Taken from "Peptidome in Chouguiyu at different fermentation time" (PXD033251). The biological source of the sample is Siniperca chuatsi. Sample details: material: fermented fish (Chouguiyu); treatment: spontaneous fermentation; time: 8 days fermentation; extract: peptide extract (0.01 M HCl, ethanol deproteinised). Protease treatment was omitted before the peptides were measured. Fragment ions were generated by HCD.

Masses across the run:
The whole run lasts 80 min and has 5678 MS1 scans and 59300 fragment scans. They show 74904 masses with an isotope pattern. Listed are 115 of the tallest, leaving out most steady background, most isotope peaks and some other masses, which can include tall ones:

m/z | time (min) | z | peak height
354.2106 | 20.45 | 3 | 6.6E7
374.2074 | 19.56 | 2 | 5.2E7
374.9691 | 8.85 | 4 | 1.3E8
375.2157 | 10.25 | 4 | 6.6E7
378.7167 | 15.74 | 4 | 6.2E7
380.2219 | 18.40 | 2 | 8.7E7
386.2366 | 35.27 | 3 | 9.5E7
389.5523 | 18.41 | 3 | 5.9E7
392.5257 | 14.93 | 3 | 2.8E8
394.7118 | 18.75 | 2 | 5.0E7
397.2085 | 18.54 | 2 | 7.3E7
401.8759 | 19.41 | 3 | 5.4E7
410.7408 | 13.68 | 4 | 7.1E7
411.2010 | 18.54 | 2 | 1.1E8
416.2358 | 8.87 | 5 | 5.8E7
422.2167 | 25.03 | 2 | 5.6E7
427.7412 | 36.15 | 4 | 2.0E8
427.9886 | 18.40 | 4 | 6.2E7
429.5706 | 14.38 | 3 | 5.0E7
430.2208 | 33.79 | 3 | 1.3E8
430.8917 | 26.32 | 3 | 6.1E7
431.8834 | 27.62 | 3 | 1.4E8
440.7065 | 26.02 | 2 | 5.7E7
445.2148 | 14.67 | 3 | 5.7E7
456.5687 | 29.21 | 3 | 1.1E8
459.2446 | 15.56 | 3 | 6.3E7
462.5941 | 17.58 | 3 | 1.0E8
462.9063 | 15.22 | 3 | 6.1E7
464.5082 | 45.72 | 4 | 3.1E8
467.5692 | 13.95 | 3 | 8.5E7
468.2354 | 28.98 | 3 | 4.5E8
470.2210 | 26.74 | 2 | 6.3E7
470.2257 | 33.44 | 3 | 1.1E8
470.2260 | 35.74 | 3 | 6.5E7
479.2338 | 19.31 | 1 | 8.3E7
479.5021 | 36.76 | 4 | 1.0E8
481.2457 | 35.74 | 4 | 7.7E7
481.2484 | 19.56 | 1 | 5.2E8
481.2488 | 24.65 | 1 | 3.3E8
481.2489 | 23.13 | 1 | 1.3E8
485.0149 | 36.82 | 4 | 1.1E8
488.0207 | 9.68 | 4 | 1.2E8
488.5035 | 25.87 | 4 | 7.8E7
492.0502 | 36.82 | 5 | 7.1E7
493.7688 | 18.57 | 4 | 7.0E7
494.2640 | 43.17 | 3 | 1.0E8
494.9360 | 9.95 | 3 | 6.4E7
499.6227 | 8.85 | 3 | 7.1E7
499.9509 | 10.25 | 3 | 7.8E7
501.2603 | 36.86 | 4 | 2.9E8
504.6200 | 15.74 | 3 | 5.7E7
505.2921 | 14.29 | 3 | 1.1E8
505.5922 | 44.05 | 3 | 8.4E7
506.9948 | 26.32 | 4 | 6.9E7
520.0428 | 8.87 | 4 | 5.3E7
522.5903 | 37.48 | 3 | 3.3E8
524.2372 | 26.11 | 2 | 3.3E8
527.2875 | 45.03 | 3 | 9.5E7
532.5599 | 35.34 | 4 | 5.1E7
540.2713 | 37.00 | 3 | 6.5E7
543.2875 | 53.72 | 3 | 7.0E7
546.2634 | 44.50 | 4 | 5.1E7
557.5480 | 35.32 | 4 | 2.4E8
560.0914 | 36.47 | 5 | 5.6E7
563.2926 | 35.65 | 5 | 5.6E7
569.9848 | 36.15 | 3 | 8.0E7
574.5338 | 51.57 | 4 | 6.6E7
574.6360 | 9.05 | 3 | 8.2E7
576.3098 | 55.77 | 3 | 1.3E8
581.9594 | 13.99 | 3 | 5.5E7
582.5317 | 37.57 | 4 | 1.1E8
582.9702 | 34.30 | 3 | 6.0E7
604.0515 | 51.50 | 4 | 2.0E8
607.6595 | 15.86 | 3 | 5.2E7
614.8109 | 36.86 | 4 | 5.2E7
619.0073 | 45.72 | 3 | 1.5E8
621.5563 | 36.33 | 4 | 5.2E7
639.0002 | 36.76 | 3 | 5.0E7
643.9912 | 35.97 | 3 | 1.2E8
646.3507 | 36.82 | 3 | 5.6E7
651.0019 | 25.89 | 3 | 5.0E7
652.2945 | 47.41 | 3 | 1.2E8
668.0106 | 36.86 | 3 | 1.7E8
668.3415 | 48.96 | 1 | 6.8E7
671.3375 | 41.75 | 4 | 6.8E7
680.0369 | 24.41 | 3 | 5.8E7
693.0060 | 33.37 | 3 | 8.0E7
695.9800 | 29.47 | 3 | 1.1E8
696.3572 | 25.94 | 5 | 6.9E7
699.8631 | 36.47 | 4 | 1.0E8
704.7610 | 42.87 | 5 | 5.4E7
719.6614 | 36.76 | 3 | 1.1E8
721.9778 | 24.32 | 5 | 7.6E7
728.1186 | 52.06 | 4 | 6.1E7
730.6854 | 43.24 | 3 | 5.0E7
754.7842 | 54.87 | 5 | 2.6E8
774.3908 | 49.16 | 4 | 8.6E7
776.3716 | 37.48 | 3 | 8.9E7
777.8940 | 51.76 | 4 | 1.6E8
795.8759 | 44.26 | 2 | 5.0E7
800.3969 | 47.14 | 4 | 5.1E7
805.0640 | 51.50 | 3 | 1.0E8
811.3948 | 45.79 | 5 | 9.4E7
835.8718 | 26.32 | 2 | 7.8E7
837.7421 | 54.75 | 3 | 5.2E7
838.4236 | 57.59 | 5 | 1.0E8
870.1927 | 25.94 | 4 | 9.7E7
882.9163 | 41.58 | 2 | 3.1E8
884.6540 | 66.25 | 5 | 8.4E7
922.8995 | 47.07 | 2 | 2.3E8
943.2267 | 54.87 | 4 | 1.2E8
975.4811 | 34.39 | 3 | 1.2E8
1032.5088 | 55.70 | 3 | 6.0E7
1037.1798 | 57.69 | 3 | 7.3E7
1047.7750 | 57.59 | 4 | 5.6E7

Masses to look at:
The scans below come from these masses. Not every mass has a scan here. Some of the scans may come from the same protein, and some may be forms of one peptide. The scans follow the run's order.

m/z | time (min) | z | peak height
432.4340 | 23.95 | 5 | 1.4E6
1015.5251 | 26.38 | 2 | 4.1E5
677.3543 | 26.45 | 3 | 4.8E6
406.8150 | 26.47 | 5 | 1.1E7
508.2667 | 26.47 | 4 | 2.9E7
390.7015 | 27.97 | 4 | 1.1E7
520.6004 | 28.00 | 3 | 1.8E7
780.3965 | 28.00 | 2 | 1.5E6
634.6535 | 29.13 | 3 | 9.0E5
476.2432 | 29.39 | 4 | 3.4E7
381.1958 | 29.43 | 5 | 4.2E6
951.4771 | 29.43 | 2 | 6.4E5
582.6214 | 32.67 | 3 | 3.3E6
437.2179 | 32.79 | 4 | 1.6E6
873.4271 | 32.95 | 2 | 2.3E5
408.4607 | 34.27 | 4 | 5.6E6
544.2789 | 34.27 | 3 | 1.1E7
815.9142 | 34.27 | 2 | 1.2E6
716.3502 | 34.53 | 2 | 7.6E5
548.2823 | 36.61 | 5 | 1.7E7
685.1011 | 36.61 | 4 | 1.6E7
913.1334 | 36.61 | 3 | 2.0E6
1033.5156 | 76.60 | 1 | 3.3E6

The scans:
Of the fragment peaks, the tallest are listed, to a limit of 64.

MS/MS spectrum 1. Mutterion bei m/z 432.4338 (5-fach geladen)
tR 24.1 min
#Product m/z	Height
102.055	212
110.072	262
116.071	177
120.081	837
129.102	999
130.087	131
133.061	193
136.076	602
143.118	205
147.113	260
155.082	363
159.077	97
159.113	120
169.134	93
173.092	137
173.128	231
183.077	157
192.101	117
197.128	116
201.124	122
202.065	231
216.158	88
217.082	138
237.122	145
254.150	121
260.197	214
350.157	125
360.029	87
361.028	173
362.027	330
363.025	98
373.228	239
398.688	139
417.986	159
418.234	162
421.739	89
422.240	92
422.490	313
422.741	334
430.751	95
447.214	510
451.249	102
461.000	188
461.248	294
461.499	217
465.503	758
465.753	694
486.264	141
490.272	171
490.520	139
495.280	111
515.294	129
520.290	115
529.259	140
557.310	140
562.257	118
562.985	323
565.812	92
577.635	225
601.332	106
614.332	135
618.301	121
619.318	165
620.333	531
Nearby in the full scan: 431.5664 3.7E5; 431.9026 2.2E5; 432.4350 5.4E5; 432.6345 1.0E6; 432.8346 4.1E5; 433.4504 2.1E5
Interpretation: EAVGDWRKNIEDKADRKK [90%]
Assignments:
129.102: y1-H2O
620.333: y15+++
562.985: y13+++
147.113: y1
102.055: a1
183.077: b2-H2O
486.264: y8-H2O++
398.688: b7-H2O++
173.092: a2
130.087: y1-NH3
601.332: y14+++
430.751: y7++
422.240: y7-NH3++
216.158: y3++

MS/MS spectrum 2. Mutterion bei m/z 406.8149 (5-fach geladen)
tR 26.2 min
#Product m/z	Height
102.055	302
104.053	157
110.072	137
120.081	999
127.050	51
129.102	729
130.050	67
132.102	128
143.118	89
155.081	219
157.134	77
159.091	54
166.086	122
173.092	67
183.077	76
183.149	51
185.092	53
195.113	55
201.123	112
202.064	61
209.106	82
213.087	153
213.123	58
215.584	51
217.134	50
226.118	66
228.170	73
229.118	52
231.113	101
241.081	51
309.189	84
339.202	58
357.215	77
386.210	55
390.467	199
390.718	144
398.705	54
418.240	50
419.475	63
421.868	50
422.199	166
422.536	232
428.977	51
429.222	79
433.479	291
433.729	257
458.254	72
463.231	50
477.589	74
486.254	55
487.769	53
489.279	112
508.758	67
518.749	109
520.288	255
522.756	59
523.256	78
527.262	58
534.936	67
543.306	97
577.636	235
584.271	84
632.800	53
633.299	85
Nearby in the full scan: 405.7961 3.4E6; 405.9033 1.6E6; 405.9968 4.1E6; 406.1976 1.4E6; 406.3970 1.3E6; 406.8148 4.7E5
Interpretation: EAVGDWRKNIEDKADRK [90%]
Assignments:
129.102: y1-H2O
102.055: a1
520.288: y12+++
577.636: y14+++
489.279: y4
309.189: y5++
183.077: b2-H2O
458.254: y11+++
173.092: a2
159.091: W immonium
487.769: y8++
418.240: y3
463.231: b8-NH3++

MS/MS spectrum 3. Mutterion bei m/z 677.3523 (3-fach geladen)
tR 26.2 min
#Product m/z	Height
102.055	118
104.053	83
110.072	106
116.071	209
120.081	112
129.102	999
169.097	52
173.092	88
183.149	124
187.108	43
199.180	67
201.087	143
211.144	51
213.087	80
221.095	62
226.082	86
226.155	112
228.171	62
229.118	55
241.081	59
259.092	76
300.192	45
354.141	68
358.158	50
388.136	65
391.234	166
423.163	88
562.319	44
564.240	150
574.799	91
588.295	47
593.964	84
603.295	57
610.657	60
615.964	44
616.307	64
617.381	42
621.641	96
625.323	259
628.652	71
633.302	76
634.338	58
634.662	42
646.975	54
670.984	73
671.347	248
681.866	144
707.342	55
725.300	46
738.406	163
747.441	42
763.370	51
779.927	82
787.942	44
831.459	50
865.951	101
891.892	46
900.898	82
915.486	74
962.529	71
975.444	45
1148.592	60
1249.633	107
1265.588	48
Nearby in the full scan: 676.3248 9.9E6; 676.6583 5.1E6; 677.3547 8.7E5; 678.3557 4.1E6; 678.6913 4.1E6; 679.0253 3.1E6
Interpretation: EAVGDWRKNIEDKADRK [90%]
Assignments:
129.102: y1-H2O
671.347: precursor-H2O+++
201.087: b2
102.055: a1
865.951: y14++
173.092: a2
779.927: y12++
915.486: y15++
610.657: y15+++
634.338: y16+++
707.342: b12++

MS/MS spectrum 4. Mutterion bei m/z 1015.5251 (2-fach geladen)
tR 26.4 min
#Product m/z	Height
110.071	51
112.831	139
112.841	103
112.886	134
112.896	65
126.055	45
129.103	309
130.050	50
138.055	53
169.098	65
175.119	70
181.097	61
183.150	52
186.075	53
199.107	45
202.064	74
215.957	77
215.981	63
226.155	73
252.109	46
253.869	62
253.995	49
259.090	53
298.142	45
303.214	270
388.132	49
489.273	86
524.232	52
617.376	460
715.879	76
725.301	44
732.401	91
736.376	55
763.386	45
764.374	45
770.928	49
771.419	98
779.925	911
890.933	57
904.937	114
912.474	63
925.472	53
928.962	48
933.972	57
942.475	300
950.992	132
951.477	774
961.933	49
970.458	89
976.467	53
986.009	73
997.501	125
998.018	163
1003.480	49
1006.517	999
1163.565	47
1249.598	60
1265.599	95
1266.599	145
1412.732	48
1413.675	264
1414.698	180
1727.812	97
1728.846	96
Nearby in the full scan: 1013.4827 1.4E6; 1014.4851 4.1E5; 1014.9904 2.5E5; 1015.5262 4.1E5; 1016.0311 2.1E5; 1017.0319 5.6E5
Interpretation: EAVGDWRKNIEDKADRK [90%]
Assignments:
1006.517: precursor-H2O++
779.925: y12++
617.376: y5
129.103: y1-H2O
942.475: b8
303.214: y2
1413.675: b12
950.992: y16++
771.419: y12-NH3++
1727.812: b15
732.401: y6
489.273: y4
933.972: b16-NH3++
770.928: y12-H2O++

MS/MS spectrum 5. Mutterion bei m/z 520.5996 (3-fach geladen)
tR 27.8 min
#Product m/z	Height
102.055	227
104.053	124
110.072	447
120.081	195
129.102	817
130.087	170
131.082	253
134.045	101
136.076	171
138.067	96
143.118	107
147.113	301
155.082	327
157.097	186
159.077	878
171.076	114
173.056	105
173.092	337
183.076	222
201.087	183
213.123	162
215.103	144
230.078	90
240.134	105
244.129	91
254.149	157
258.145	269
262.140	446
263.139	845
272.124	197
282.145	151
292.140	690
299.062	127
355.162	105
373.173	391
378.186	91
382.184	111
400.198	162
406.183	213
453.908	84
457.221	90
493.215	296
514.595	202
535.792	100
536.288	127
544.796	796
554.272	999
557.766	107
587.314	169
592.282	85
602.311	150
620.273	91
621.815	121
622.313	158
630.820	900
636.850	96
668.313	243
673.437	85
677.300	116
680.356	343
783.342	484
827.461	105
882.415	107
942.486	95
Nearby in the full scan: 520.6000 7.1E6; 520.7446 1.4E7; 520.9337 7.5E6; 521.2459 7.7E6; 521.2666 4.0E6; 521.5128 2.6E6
Relative to scan 3, this peptide measures about 470.26 Da lighter. Recurring here: that scan's b2. Moved by the same mass, divided by the ion's charge: that scan's y12++ to 544.796 (y8++ here), y14++ to 630.820 (y10++ here), y15++ to 680.356 (y11++ here), y15+++ to 453.908 (y11+++ here).
Interpretation: EAVGDWRKNIEDK [99%]
Assignments:
630.820: y10++
129.102: y1-H2O
544.796: y8++
262.140: y2
373.173: y3-H2O
680.356: y11++
173.092: a2
147.113: y1
102.055: a1
183.076: b2-H2O
514.595: precursor-H2O+++
272.124: internal-VGD
201.087: b2
130.087: y1-NH3
622.313: y10-NH3++
282.145: b3-H2O
602.311: y9++
536.288: y8-NH3++
621.815: y10-H2O++
535.792: y8-H2O++
942.486: b8
244.129: y2-H2O
453.908: y11+++

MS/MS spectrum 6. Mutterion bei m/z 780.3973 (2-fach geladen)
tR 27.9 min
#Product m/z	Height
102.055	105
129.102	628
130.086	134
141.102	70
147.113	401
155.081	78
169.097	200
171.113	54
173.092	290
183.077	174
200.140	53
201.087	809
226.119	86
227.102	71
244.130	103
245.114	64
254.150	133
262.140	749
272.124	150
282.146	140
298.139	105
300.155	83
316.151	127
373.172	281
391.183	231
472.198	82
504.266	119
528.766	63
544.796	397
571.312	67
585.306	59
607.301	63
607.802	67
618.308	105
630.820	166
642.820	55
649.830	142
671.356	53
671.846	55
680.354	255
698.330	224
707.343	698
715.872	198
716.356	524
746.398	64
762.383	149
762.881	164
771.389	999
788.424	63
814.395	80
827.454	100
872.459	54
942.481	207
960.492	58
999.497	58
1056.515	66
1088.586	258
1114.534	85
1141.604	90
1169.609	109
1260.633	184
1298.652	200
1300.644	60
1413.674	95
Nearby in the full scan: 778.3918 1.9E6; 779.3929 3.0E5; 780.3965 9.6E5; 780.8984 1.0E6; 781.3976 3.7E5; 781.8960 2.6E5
Same neutral mass as scan 5, in a different charge state and at about the same time. Recurring here: that scan's b2, b8, y1, y2, y8++, y10++ and y11++.
Interpretation: EAVGDWRKNIEDK [99%]
Assignments:
771.389: precursor-H2O++
201.087: b2
262.140: y2
707.343: b12++
129.102: y1-H2O
147.113: y1
544.796: y8++
173.092: a2
373.172: y3-H2O
1088.586: y8
680.354: y11++
391.183: y3
698.330: b12-H2O++
942.481: b8
1298.652: b11
715.872: y12++
1260.633: y10
183.077: b2-H2O
630.820: y10++
272.124: internal-VGD
649.830: b11++
282.146: b3-H2O
130.086: y1-NH3
504.266: y4
1169.609: b10
618.308: y5
102.055: a1
244.130: y2-H2O
1413.674: b12
1141.604: a10
300.155: b3
472.198: b5
1056.515: b9
245.114: y2-NH3
746.398: y6
528.766: b9++
585.306: b10++
671.846: y11-NH3++
171.113: internal-AV

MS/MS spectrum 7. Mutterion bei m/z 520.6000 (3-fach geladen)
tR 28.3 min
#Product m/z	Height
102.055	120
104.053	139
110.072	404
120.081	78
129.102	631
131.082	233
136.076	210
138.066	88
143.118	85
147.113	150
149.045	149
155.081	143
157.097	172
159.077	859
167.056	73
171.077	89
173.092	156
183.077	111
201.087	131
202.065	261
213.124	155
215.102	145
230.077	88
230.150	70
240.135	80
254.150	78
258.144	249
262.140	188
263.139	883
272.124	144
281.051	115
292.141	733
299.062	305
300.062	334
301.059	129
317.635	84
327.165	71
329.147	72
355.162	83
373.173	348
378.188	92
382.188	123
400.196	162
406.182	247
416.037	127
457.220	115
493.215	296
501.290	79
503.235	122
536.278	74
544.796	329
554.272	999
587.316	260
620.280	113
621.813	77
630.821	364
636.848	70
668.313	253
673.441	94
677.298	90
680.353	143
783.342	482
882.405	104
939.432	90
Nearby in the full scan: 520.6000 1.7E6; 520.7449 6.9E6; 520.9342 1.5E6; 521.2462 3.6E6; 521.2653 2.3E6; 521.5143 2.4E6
Same precursor as scan 5 and at about the same time. The peaks in common include scan 5's b2, y1, y2, y8++, y10++ and y11++.
Interpretation: EAVGDWRKNIEDK [90%]
Assignments:
129.102: y1-H2O
630.821: y10++
373.173: y3-H2O
544.796: y8++
262.140: y2
173.092: a2
147.113: y1
680.353: y11++
201.087: b2
102.055: a1
183.077: b2-H2O
621.813: y10-H2O++
536.278: y8-NH3++

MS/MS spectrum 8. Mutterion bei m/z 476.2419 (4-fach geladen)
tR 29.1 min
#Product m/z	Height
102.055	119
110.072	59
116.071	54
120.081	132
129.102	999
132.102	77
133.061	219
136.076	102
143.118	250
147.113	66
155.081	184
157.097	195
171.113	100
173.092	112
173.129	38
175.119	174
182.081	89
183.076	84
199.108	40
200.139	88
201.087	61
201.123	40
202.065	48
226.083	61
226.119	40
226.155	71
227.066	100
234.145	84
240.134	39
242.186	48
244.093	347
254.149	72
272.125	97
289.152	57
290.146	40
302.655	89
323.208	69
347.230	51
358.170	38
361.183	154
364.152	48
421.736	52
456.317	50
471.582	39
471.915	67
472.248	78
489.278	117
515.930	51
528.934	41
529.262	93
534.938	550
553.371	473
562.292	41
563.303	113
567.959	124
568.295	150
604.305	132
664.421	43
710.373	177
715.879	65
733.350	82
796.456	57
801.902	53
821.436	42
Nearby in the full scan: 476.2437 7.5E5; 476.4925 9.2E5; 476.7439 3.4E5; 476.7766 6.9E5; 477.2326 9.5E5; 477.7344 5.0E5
Relative to scan 3, this peptide measures about 128.10 Da lighter. Recurring here: that scan's b2. Moved by the same mass, divided by the ion's charge: that scan's y12++ to 715.879 (y11++ here), y14++ to 801.902 (y13++ here), y15+++ to 567.959 (y14+++ here).
Interpretation: EAVGDWRKNIEDKADR [99%]
Assignments:
534.938: y13+++
175.119: y1
361.183: y3
568.295: y14+++ isotope
604.305: y5
567.959: y14+++
102.055: a1
489.278: y4
173.092: a2
272.125: internal-VGD
302.655: y5++
183.076: b2-H2O
733.350: y6
472.248: y4-NH3
715.879: y11++
201.087: b2
801.902: y13++
515.930: y12+++
290.146: y2
358.170: y6-H2O++

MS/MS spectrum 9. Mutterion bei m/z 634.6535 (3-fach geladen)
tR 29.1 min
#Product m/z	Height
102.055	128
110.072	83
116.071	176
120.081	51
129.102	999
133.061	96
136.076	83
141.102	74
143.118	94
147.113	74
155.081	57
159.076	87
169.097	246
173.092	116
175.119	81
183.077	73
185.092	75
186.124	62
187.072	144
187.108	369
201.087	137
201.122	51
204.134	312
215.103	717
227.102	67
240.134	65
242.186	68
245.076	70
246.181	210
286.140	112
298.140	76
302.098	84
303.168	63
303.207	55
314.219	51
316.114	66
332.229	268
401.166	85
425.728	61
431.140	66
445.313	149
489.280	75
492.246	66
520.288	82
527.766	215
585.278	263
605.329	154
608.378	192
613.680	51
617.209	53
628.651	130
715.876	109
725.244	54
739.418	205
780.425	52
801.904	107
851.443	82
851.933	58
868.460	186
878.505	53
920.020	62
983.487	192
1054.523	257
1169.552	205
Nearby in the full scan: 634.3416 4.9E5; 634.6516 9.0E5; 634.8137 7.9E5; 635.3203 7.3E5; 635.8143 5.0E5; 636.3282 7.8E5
Same neutral mass as scan 8, in a different charge state and at about the same time. Shared peaks include scan 8's b2, y1, y4, y11++ and y13++.
Interpretation: EAVGDWRKNIEDKADR [90%]
Assignments:
201.087: b2
628.651: precursor-H2O+++
102.055: a1
173.092: a2
715.876: y11++
801.904: y13++
851.443: y14++
175.119: y1
489.280: y4
183.077: b2-H2O

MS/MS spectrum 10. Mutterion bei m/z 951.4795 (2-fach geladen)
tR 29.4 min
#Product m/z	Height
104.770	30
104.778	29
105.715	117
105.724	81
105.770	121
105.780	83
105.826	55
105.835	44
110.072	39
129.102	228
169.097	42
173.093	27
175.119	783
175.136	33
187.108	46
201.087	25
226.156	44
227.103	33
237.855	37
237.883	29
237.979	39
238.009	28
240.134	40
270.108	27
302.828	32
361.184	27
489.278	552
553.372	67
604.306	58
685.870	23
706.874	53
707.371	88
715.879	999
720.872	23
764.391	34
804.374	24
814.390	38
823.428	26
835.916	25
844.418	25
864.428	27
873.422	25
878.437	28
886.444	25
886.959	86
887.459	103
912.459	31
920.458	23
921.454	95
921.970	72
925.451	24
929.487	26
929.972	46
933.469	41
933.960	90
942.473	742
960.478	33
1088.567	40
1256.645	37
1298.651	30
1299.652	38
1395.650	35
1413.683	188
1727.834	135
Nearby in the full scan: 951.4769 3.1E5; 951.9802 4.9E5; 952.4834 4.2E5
Same neutral mass as scan 9, at another charge and at about the same time. Shared peaks include that scan's b2, y1, y4 and y11++.
Interpretation: EAVGDWRKNIEDKADR [99%]
Assignments:
715.879: y11++
175.119: y1
942.473: b8
489.278: y4
1413.683: b12
1727.834: b15
887.459: y15++ isotope
707.371: y11-NH3++
886.959: y15++
604.306: y5
706.874: y11-H2O++
1088.567: y9
1299.652: b11 isotope
814.390: b7
764.391: y12-H2O++
960.478: y8
1298.651: b11
878.437: y15-NH3++
361.184: y3
864.428: b15++
173.093: a2
201.087: b2
925.451: b8-NH3

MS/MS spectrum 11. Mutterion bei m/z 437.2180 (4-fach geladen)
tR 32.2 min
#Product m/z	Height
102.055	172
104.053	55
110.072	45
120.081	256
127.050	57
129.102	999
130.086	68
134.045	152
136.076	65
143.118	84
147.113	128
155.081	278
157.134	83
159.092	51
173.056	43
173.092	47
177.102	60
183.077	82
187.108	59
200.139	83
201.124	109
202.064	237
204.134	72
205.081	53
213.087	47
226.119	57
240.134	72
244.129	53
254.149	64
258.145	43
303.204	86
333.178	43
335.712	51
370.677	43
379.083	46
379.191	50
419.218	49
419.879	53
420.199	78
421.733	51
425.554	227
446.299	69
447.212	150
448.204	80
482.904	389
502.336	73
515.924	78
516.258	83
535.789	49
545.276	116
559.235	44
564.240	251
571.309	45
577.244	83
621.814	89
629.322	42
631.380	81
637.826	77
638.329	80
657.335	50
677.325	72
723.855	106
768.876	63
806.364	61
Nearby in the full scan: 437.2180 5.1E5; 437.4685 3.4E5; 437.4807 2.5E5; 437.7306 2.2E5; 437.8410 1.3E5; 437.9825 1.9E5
Against scan 8, this peptide measures about 156.10 Da lighter. Moved by the same mass: that scan's y2 to 134.045 (y1 here), y3 to 205.081 (y2 here), y4 to 333.178 (y3 here), y5 to 448.204 (y4 here), y6 to 577.244 (y5 here).
Interpretation: EAVGDWRKNIEDKAD [99%]
Assignments:
482.904: y12+++
425.554: y10+++
102.055: a1
134.045: y1
723.855: y12++
516.258: y13+++ isotope
577.244: y5
183.077: b2-H2O
638.329: y10++ isotope
448.204: y4
515.924: y13+++
637.826: y10++
205.081: y2
159.092: W immonium
535.789: y9-H2O++
173.092: a2
559.235: y5-H2O
333.178: y3
629.322: y10-NH3++

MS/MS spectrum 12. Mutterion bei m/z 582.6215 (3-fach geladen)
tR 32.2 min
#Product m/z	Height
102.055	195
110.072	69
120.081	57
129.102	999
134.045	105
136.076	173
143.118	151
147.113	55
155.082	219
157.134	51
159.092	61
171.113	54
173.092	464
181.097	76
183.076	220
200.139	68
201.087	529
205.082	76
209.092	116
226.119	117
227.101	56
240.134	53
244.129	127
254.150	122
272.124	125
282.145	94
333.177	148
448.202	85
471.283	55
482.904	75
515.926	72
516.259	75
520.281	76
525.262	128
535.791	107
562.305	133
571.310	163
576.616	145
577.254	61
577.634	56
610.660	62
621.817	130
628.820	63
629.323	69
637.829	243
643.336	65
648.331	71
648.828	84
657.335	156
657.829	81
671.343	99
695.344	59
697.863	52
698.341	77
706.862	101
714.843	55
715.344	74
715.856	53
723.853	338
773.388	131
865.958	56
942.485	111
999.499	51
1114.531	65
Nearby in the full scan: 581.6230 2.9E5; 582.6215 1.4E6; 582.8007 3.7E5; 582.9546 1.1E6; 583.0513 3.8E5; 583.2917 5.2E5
Same neutral mass as scan 11, at another charge and at about the same time. The peaks in common include that scan's y1, y2, y3, y4, y10++, y12++, y12+++ and y13+++.
Interpretation: EAVGDWRKNIEDKAD [99%]
Assignments:
201.087: b2
173.092: a2
723.853: y12++
637.829: y10++
183.076: b2-H2O
102.055: a1
143.118: internal-AV-CO
333.177: y3
576.616: precursor-H2O+++
773.388: y13++
244.129: internal-DK
272.124: internal-VGD
942.485: b8
134.045: y1
282.145: b3-H2O
448.202: y4
698.341: b12-H2O++
205.082: y2
516.259: y13+++ isotope
482.904: y12+++
715.344: y12-NH3++
515.926: y13+++
629.323: y10-H2O++ isotope
200.139: internal-KA
628.820: y10-H2O++
159.092: W immonium
695.344: y11++
471.283: internal-WRK
714.843: y12-H2O++
171.113: internal-AV

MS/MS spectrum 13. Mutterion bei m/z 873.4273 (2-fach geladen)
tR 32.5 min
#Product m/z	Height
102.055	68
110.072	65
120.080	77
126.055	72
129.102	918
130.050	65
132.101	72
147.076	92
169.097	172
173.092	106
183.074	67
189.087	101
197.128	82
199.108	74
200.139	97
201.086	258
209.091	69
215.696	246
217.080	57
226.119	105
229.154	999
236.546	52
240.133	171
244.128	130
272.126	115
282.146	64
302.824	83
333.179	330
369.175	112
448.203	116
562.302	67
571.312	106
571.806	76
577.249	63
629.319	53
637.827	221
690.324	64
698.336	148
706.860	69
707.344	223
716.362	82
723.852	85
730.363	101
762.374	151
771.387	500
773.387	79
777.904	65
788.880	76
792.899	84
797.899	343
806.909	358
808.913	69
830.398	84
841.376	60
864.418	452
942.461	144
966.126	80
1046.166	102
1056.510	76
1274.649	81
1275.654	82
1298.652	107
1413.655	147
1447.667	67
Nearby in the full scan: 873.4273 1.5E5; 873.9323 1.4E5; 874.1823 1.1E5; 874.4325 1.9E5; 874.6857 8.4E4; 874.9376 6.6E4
Same neutral mass as scan 12, in a different charge state and at about the same time. The peaks in common include that scan's b2, y3, y4, y10++, y12++ and y13++.
Interpretation: EAVGDWRKNIEDKAD [99%]
Assignments:
771.387: b13++
864.418: precursor-H2O++
806.909: b14++
797.899: b14-H2O++
333.179: y3
201.086: b2
707.344: b12++
637.827: y10++
762.374: b13-H2O++
698.336: b12-H2O++
1413.655: b12
942.461: b8
244.128: internal-DK
448.203: y4
272.126: internal-VGD
1298.652: b11
173.092: a2
200.139: internal-KA
723.852: y12++
1275.654: y10 isotope
1274.649: y10
773.387: y13++
1056.510: b9
808.913: y14++
102.055: a1
183.074: b2-H2O
282.146: b3-H2O
690.324: y6
577.249: y5
629.319: y10-NH3++

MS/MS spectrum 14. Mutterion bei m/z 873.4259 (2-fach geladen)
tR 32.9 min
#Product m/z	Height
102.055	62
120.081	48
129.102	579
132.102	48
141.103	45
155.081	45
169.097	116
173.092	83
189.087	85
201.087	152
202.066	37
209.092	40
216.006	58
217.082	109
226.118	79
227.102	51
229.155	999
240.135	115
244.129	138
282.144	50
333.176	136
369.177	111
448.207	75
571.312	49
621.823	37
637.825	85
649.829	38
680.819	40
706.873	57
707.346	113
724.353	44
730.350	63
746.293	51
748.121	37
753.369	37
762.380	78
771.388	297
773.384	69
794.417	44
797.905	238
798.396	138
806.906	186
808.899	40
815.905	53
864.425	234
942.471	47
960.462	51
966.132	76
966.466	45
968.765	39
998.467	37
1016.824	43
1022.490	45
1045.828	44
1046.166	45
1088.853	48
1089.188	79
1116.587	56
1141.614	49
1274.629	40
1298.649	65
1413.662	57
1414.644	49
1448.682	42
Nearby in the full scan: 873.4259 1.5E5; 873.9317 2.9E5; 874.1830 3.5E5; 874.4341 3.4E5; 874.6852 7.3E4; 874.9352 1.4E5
The same precursor as scan 13 and at about the same time. The peaks in common include scan 13's b13++, b14++, y3, y4, y10, y10++, y13++ and y14++.
Interpretation: EAVGDWRKNIEDKAD [99%]
Assignments:
771.388: b13++
797.905: b14-H2O++
864.425: precursor-H2O++
806.906: b14++
201.087: b2
798.396: b14-NH3++
333.176: y3
707.346: b12++
637.825: y10++
173.092: a2
762.380: b13-H2O++
448.207: y4
773.384: y13++
1298.649: b11
102.055: a1
1413.662: b12
282.144: b3-H2O
942.471: b8
808.899: y14++
1274.629: y10
649.829: b11++

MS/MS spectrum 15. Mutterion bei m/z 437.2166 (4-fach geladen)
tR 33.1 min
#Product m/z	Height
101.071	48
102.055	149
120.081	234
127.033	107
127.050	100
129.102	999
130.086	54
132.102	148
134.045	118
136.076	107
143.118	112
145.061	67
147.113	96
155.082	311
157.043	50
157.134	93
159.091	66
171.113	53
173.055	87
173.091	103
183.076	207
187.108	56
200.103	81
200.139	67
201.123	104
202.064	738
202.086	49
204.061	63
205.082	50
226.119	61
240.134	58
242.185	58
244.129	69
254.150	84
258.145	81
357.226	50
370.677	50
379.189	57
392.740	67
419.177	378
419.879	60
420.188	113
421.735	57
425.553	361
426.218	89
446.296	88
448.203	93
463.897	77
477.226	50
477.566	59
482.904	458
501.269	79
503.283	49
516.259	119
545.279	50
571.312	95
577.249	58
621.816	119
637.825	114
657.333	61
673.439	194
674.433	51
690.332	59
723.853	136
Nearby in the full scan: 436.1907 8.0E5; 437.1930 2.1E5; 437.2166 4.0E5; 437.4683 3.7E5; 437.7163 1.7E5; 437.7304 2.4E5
Same neutral mass as scan 13, at another charge. Shared peaks include scan 13's y4, y5, y6, y10++ and y12++.
Interpretation: EAVGDWRKNIEDKAD [99%]
Assignments:
482.904: y12+++
425.553: y10+++
183.076: b2-H2O
102.055: a1
723.853: y12++
134.045: y1
637.825: y10++
173.091: a2
448.203: y4
463.897: y11+++
159.091: W immonium
690.332: y6
577.249: y5
205.082: y2

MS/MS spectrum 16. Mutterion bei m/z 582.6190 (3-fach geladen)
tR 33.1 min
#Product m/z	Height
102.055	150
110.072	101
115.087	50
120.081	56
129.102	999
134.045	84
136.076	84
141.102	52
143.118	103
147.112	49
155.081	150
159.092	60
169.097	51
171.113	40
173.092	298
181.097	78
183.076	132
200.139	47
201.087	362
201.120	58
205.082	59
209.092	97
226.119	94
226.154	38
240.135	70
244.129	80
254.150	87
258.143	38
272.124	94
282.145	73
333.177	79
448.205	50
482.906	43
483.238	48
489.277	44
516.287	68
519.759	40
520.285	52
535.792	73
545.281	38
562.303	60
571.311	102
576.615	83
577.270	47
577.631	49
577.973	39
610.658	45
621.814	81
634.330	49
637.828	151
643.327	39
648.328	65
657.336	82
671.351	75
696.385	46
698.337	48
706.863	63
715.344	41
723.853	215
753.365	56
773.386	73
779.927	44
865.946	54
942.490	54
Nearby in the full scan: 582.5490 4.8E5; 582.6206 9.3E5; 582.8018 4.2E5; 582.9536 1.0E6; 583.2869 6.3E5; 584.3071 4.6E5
Same neutral mass as scan 14, at another charge and at about the same time. The peaks in common include that scan's b2, y3, y4, y10++ and y13++.
Interpretation: EAVGDWRKNIEDKAD [99%]
Assignments:
201.087: b2
173.092: a2
723.853: y12++
637.828: y10++
102.055: a1
183.076: b2-H2O
272.124: internal-VGD
134.045: y1
576.615: precursor-H2O+++
333.177: y3
773.386: y13++
282.145: b3-H2O
159.092: W immonium
205.082: y2
448.205: y4
483.238: y12+++ isotope
698.337: b12-H2O++
482.906: y12+++
715.344: y12-NH3++
519.759: b9-H2O++

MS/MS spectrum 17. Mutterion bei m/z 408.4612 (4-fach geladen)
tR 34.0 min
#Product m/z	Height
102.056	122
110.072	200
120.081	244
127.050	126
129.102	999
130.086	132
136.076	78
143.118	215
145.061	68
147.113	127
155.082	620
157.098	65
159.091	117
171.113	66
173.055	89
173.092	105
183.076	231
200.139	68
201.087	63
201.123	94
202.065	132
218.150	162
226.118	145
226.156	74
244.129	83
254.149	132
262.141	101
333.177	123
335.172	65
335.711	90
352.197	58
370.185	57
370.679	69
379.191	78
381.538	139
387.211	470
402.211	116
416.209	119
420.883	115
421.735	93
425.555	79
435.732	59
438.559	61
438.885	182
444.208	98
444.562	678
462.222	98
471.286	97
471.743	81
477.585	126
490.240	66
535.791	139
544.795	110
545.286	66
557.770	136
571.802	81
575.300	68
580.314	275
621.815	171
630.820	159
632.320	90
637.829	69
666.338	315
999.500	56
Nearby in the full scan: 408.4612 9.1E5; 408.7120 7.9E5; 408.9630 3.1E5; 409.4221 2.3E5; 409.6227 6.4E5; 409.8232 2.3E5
Relative to scan 6, this peptide measures about 71.04 Da heavier. Recurring here: that scan's b2. Moved by the same mass, divided by the ion's charge: that scan's y1 to 218.150 (y2 here), y2 to 333.177 (y3 here), y3 to 462.222 (y4 here), y4 to 575.300 (y5 here), y8++ to 580.314 (y9++ here).
Interpretation: EAVGDWRKNIEDKA [99%]
Assignments:
444.562: y11+++
387.211: y9+++
666.338: y11++
580.314: y9++
183.076: b2-H2O
218.150: y2
477.585: y12+++
333.177: y3
102.056: a1
159.091: W immonium
173.092: a2
444.208: y4-H2O
462.222: y4
471.286: internal-WRK
201.123: y2-NH3
571.802: y9-NH3++
471.743: b8++
425.555: y10+++
637.829: y10++
575.300: y5
200.139: y2-H2O
201.087: b2

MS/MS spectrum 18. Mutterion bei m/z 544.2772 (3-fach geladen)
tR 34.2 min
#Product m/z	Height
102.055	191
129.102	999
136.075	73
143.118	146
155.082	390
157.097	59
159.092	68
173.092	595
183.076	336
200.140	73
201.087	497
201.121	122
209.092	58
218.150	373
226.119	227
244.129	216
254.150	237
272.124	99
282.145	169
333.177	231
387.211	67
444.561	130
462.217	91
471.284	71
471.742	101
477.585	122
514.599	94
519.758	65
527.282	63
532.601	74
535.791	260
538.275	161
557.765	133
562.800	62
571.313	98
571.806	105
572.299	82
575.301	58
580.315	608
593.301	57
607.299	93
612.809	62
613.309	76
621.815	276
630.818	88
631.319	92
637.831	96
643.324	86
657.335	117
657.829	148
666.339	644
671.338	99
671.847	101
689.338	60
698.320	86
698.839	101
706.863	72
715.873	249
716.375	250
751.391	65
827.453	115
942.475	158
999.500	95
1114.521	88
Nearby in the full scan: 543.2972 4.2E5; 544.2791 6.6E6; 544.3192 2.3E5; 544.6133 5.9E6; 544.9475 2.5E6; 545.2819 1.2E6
Same neutral mass as scan 17, at another charge and at about the same time. Shared peaks include that scan's y3, y4, y5, y9++, y10++, y11++, y11+++ and y12+++.
Interpretation: EAVGDWRKNIEDKA [99%]
Assignments:
129.102: internal-VG-CO
666.339: y11++
580.315: y9++
173.092: a2
201.087: b2
218.150: y2
183.076: b2-H2O
716.375: y12++ isotope
715.873: y12++
333.177: y3
244.129: internal-DK
102.055: a1
282.145: b3-H2O
538.275: precursor-H2O+++
942.475: b8
657.829: y11-NH3++
444.561: y11+++
201.121: y2-NH3
477.585: y12+++
657.335: y11-H2O++
571.806: y9-NH3++
471.742: b8++
671.338: y6-H2O
272.124: internal-VGD
571.313: y9-H2O++
637.831: y10++
462.217: y4
200.140: y2-H2O
706.863: y12-H2O++
471.284: internal-WRK
159.092: W immonium
519.758: b9-H2O++
751.391: y13++
689.338: y6
157.097: internal-VG
575.301: y5

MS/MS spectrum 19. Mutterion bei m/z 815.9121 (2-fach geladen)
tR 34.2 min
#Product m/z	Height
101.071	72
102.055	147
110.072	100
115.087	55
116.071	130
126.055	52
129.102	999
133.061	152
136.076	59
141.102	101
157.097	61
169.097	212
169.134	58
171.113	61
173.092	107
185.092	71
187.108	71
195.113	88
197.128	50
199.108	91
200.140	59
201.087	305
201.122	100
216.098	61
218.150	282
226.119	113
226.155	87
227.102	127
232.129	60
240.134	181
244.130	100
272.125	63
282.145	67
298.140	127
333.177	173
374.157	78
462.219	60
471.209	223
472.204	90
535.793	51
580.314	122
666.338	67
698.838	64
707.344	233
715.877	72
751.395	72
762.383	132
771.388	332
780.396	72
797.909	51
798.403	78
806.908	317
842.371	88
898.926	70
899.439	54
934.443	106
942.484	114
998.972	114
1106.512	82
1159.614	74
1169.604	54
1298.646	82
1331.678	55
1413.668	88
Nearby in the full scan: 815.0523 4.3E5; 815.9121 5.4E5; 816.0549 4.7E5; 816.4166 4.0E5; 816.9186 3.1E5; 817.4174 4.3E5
The same neutral mass as scan 18, in a different charge state and at about the same time. The peaks in common include that scan's b8, y2, y3, y4, y9++, y11++, y12++ and y13++.
Interpretation: EAVGDWRKNIEDKA [99%]
Assignments:
129.102: internal-VG-CO
771.388: b13++
806.908: precursor-H2O++
201.087: b2
218.150: y2
707.344: b12++
333.177: y3
102.055: a1
762.383: b13-H2O++
580.314: y9++
942.484: b8
173.092: a2
201.122: y2-NH3
244.130: internal-DK
472.204: b5
1413.668: b12
1298.646: b11
1159.614: y9
715.877: y12++
751.395: y13++
282.145: b3-H2O
666.338: y11++
698.838: b12-NH3++
272.125: internal-VGD
157.097: internal-VG
171.113: internal-AV
462.219: y4
200.140: y2-H2O
1331.678: y11
1169.604: b10

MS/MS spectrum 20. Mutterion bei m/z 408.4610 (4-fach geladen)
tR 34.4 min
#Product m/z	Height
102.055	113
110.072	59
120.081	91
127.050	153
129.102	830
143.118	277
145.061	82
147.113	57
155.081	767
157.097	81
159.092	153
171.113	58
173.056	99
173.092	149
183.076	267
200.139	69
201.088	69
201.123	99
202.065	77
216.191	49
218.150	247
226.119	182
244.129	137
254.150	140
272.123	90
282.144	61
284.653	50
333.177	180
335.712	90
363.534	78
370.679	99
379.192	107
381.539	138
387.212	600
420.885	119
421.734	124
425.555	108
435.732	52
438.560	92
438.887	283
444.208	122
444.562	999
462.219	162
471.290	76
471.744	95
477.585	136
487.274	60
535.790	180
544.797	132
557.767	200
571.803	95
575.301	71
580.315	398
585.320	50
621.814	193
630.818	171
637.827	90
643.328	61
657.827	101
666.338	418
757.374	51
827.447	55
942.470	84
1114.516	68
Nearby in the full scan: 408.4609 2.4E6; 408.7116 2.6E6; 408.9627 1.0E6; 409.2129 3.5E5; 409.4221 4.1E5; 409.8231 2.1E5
Same precursor as scan 17 and at about the same time. Recurring here: scan 17's y5, y9++, y9+++, y10++, y10+++, y11++, y11+++ and y12+++.
Interpretation: EAVGDWRKNIEDKA [99%]
Assignments:
444.562: y11+++
129.102: internal-VG-CO
387.212: y9+++
666.338: y11++
580.315: y9++
143.118: internal-AV-CO
183.076: b2-H2O
218.150: y2
333.177: y3
462.219: y4
159.092: W immonium
173.092: a2
244.129: internal-DK
477.585: y12+++
444.208: y4-H2O
102.055: a1
425.555: y10+++
657.827: y11-NH3++
201.123: y2-NH3
173.056: internal-GD
471.744: b8++
571.803: y9-NH3++
272.123: internal-VGD
637.827: y10++
942.470: b8
145.061: internal-GD-CO
157.097: internal-VG
575.301: y5
201.088: b2
200.139: y2-H2O
282.144: b3-H2O
487.274: y8++
171.113: internal-AV

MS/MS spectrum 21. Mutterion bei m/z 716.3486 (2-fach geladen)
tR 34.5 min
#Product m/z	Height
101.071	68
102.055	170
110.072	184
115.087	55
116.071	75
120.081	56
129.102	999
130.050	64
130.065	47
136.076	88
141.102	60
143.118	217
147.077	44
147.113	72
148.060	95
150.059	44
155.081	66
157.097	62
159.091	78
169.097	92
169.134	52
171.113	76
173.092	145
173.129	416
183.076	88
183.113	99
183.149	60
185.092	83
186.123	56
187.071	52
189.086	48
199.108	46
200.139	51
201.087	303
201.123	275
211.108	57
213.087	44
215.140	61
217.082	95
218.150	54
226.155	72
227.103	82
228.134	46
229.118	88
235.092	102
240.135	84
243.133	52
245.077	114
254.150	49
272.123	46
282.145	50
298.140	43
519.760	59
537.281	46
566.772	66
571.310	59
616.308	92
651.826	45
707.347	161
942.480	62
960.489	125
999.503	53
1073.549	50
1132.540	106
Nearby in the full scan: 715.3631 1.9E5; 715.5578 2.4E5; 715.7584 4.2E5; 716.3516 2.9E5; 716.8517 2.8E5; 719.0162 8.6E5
Compared with scan 5, the neutral mass is about 128.09 Da lighter. Shared peaks include that scan's b2 and b8. Shifted by that mass, divided by the ion's charge: scan 5's y10++ to 566.772 (y9++ here), y11++ to 616.308 (y10++ here).
Interpretation: EAVGDWRKNIED [90%]
Assignments:
201.087: b2
102.055: a1
707.347: precursor-H2O++
173.092: a2
960.489: y7
245.077: y2-H2O
1132.540: y9
616.308: y10++
183.076: b2-H2O
159.091: W immonium
566.772: y9++
942.480: b8
519.760: b9-H2O++
282.145: b3-H2O
228.134: internal-AVG
272.123: internal-VGD
651.826: y11++

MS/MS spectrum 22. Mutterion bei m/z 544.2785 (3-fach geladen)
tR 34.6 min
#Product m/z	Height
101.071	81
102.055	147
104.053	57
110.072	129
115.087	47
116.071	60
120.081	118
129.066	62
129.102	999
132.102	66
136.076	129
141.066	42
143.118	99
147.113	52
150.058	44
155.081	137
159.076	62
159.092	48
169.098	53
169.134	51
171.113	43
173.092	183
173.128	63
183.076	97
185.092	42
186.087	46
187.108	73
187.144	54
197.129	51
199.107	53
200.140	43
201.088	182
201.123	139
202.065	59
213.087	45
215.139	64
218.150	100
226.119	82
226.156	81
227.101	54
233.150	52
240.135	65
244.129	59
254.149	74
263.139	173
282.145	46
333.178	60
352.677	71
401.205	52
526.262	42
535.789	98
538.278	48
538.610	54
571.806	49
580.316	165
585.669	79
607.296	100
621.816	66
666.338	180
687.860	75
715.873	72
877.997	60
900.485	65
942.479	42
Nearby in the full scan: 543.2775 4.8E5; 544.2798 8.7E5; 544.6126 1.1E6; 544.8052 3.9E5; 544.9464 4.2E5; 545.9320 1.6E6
The same neutral mass as scan 20, in a different charge state and at about the same time. Recurring here: scan 20's b2, b8, y2, y3, y9++ and y11++.
Interpretation: EAVGDWRKNIEDKA [90%]
Assignments:
173.092: a2
201.088: b2
666.338: y11++
580.316: y9++
102.055: a1
201.123: y2-NH3
218.150: y2
183.076: b2-H2O
715.873: y12++
333.178: y3
538.610: precursor-H2O+++ isotope
571.806: y9-NH3++
159.092: W immonium
538.278: precursor-H2O+++
282.145: b3-H2O
200.140: y2-H2O
942.479: b8

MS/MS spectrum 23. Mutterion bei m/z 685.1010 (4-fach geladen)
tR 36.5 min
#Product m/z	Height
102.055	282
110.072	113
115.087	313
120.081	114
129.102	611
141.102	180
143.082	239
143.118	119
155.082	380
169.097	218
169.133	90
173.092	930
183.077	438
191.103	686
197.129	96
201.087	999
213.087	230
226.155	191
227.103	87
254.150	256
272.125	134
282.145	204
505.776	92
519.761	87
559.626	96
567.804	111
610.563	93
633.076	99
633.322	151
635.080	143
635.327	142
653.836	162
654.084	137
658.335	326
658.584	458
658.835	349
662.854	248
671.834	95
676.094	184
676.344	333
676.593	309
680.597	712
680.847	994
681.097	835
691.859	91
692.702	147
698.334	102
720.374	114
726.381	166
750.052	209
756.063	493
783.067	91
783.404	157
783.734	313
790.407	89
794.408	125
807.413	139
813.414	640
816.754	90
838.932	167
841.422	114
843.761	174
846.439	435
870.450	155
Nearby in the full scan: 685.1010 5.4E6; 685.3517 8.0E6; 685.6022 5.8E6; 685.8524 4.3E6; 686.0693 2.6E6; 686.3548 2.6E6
Compared with scan 1, the neutral mass is about 579.24 Da heavier. Moved by the same mass, divided by the ion's charge: scan 1's y3++ to 505.776 (y8++ here), y7++ to 720.374 (y12++ here), y13+++ to 756.063 (y18+++ here), y14+++ to 794.408 (y19+++ here), y15+++ to 813.414 (y20+++ here).
Interpretation: EAVGDWRKNIEDKADRKKMFETA [90%]
Assignments:
201.087: b2
680.847: precursor-NH3++++
173.092: a2
681.097: precursor-NH3++++ isotope
680.597: precursor-H2O++++
191.103: y2
813.414: y20+++
756.063: y18+++
183.077: b2-H2O
846.439: y21+++
102.055: a1
662.854: y11++
282.145: b3-H2O
635.080: y21++++
635.327: y21++++ isotope
272.125: internal-VGD
794.408: y19+++
841.422: y14++
720.374: y12++
120.081: F immonium
698.334: b12-H2O++
505.776: y8++
519.761: b9-H2O++

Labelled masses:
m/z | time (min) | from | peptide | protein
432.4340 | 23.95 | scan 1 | EAVGDWRKNIEDKADRKK | Troponin I (B9VJM2)
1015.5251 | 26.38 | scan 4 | EAVGDWRKNIEDKADRK | Troponin I (B9VJM2)
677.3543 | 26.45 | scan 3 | EAVGDWRKNIEDKADRK | Troponin I (B9VJM2)
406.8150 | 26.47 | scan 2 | EAVGDWRKNIEDKADRK | Troponin I (B9VJM2)
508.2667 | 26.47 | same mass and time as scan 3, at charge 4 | EAVGDWRKNIEDKADRK | Troponin I (B9VJM2)
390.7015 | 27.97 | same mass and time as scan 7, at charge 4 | EAVGDWRKNIEDK | Troponin I (B9VJM2)
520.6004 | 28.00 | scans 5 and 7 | EAVGDWRKNIEDK | Troponin I (B9VJM2)
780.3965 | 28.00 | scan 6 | EAVGDWRKNIEDK | Troponin I (B9VJM2)
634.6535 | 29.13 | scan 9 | EAVGDWRKNIEDKADR | Troponin I (B9VJM2)
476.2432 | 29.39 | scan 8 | EAVGDWRKNIEDKADR | Troponin I (B9VJM2)
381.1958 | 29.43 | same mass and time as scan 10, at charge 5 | EAVGDWRKNIEDKADR | Troponin I (B9VJM2)
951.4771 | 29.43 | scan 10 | EAVGDWRKNIEDKADR | Troponin I (B9VJM2)
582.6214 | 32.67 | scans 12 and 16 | EAVGDWRKNIEDKAD | Troponin I (B9VJM2)
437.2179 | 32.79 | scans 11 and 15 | EAVGDWRKNIEDKAD | Troponin I (B9VJM2)
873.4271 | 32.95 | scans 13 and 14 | EAVGDWRKNIEDKAD | Troponin I (B9VJM2)
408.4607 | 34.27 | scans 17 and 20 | EAVGDWRKNIEDKA | Troponin I (B9VJM2)
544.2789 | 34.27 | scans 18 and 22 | EAVGDWRKNIEDKA | Troponin I (B9VJM2)
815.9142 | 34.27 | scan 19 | EAVGDWRKNIEDKA | Troponin I (B9VJM2)
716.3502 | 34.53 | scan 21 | EAVGDWRKNIED | Troponin I (B9VJM2)
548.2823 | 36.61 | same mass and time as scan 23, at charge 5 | EAVGDWRKNIEDKADRKKMFETA | Troponin I (B9VJM2)
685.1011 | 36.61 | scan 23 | EAVGDWRKNIEDKADRKKMFETA | Troponin I (B9VJM2)
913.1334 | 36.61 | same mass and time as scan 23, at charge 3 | EAVGDWRKNIEDKADRKKMFETA | Troponin I (B9VJM2)
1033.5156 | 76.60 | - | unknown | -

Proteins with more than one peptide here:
- Scans 1, 2, 3, 4, 5, 6, 7, 8, 9, 10, 11, 12, 13, 14, 15, 16, 17, 18, 19, 20, 21, 22 and 23: 8 peptides of Troponin I (B9VJM2, Siniperca chuatsi). These scans cover residues 149-171 of its 171 residues.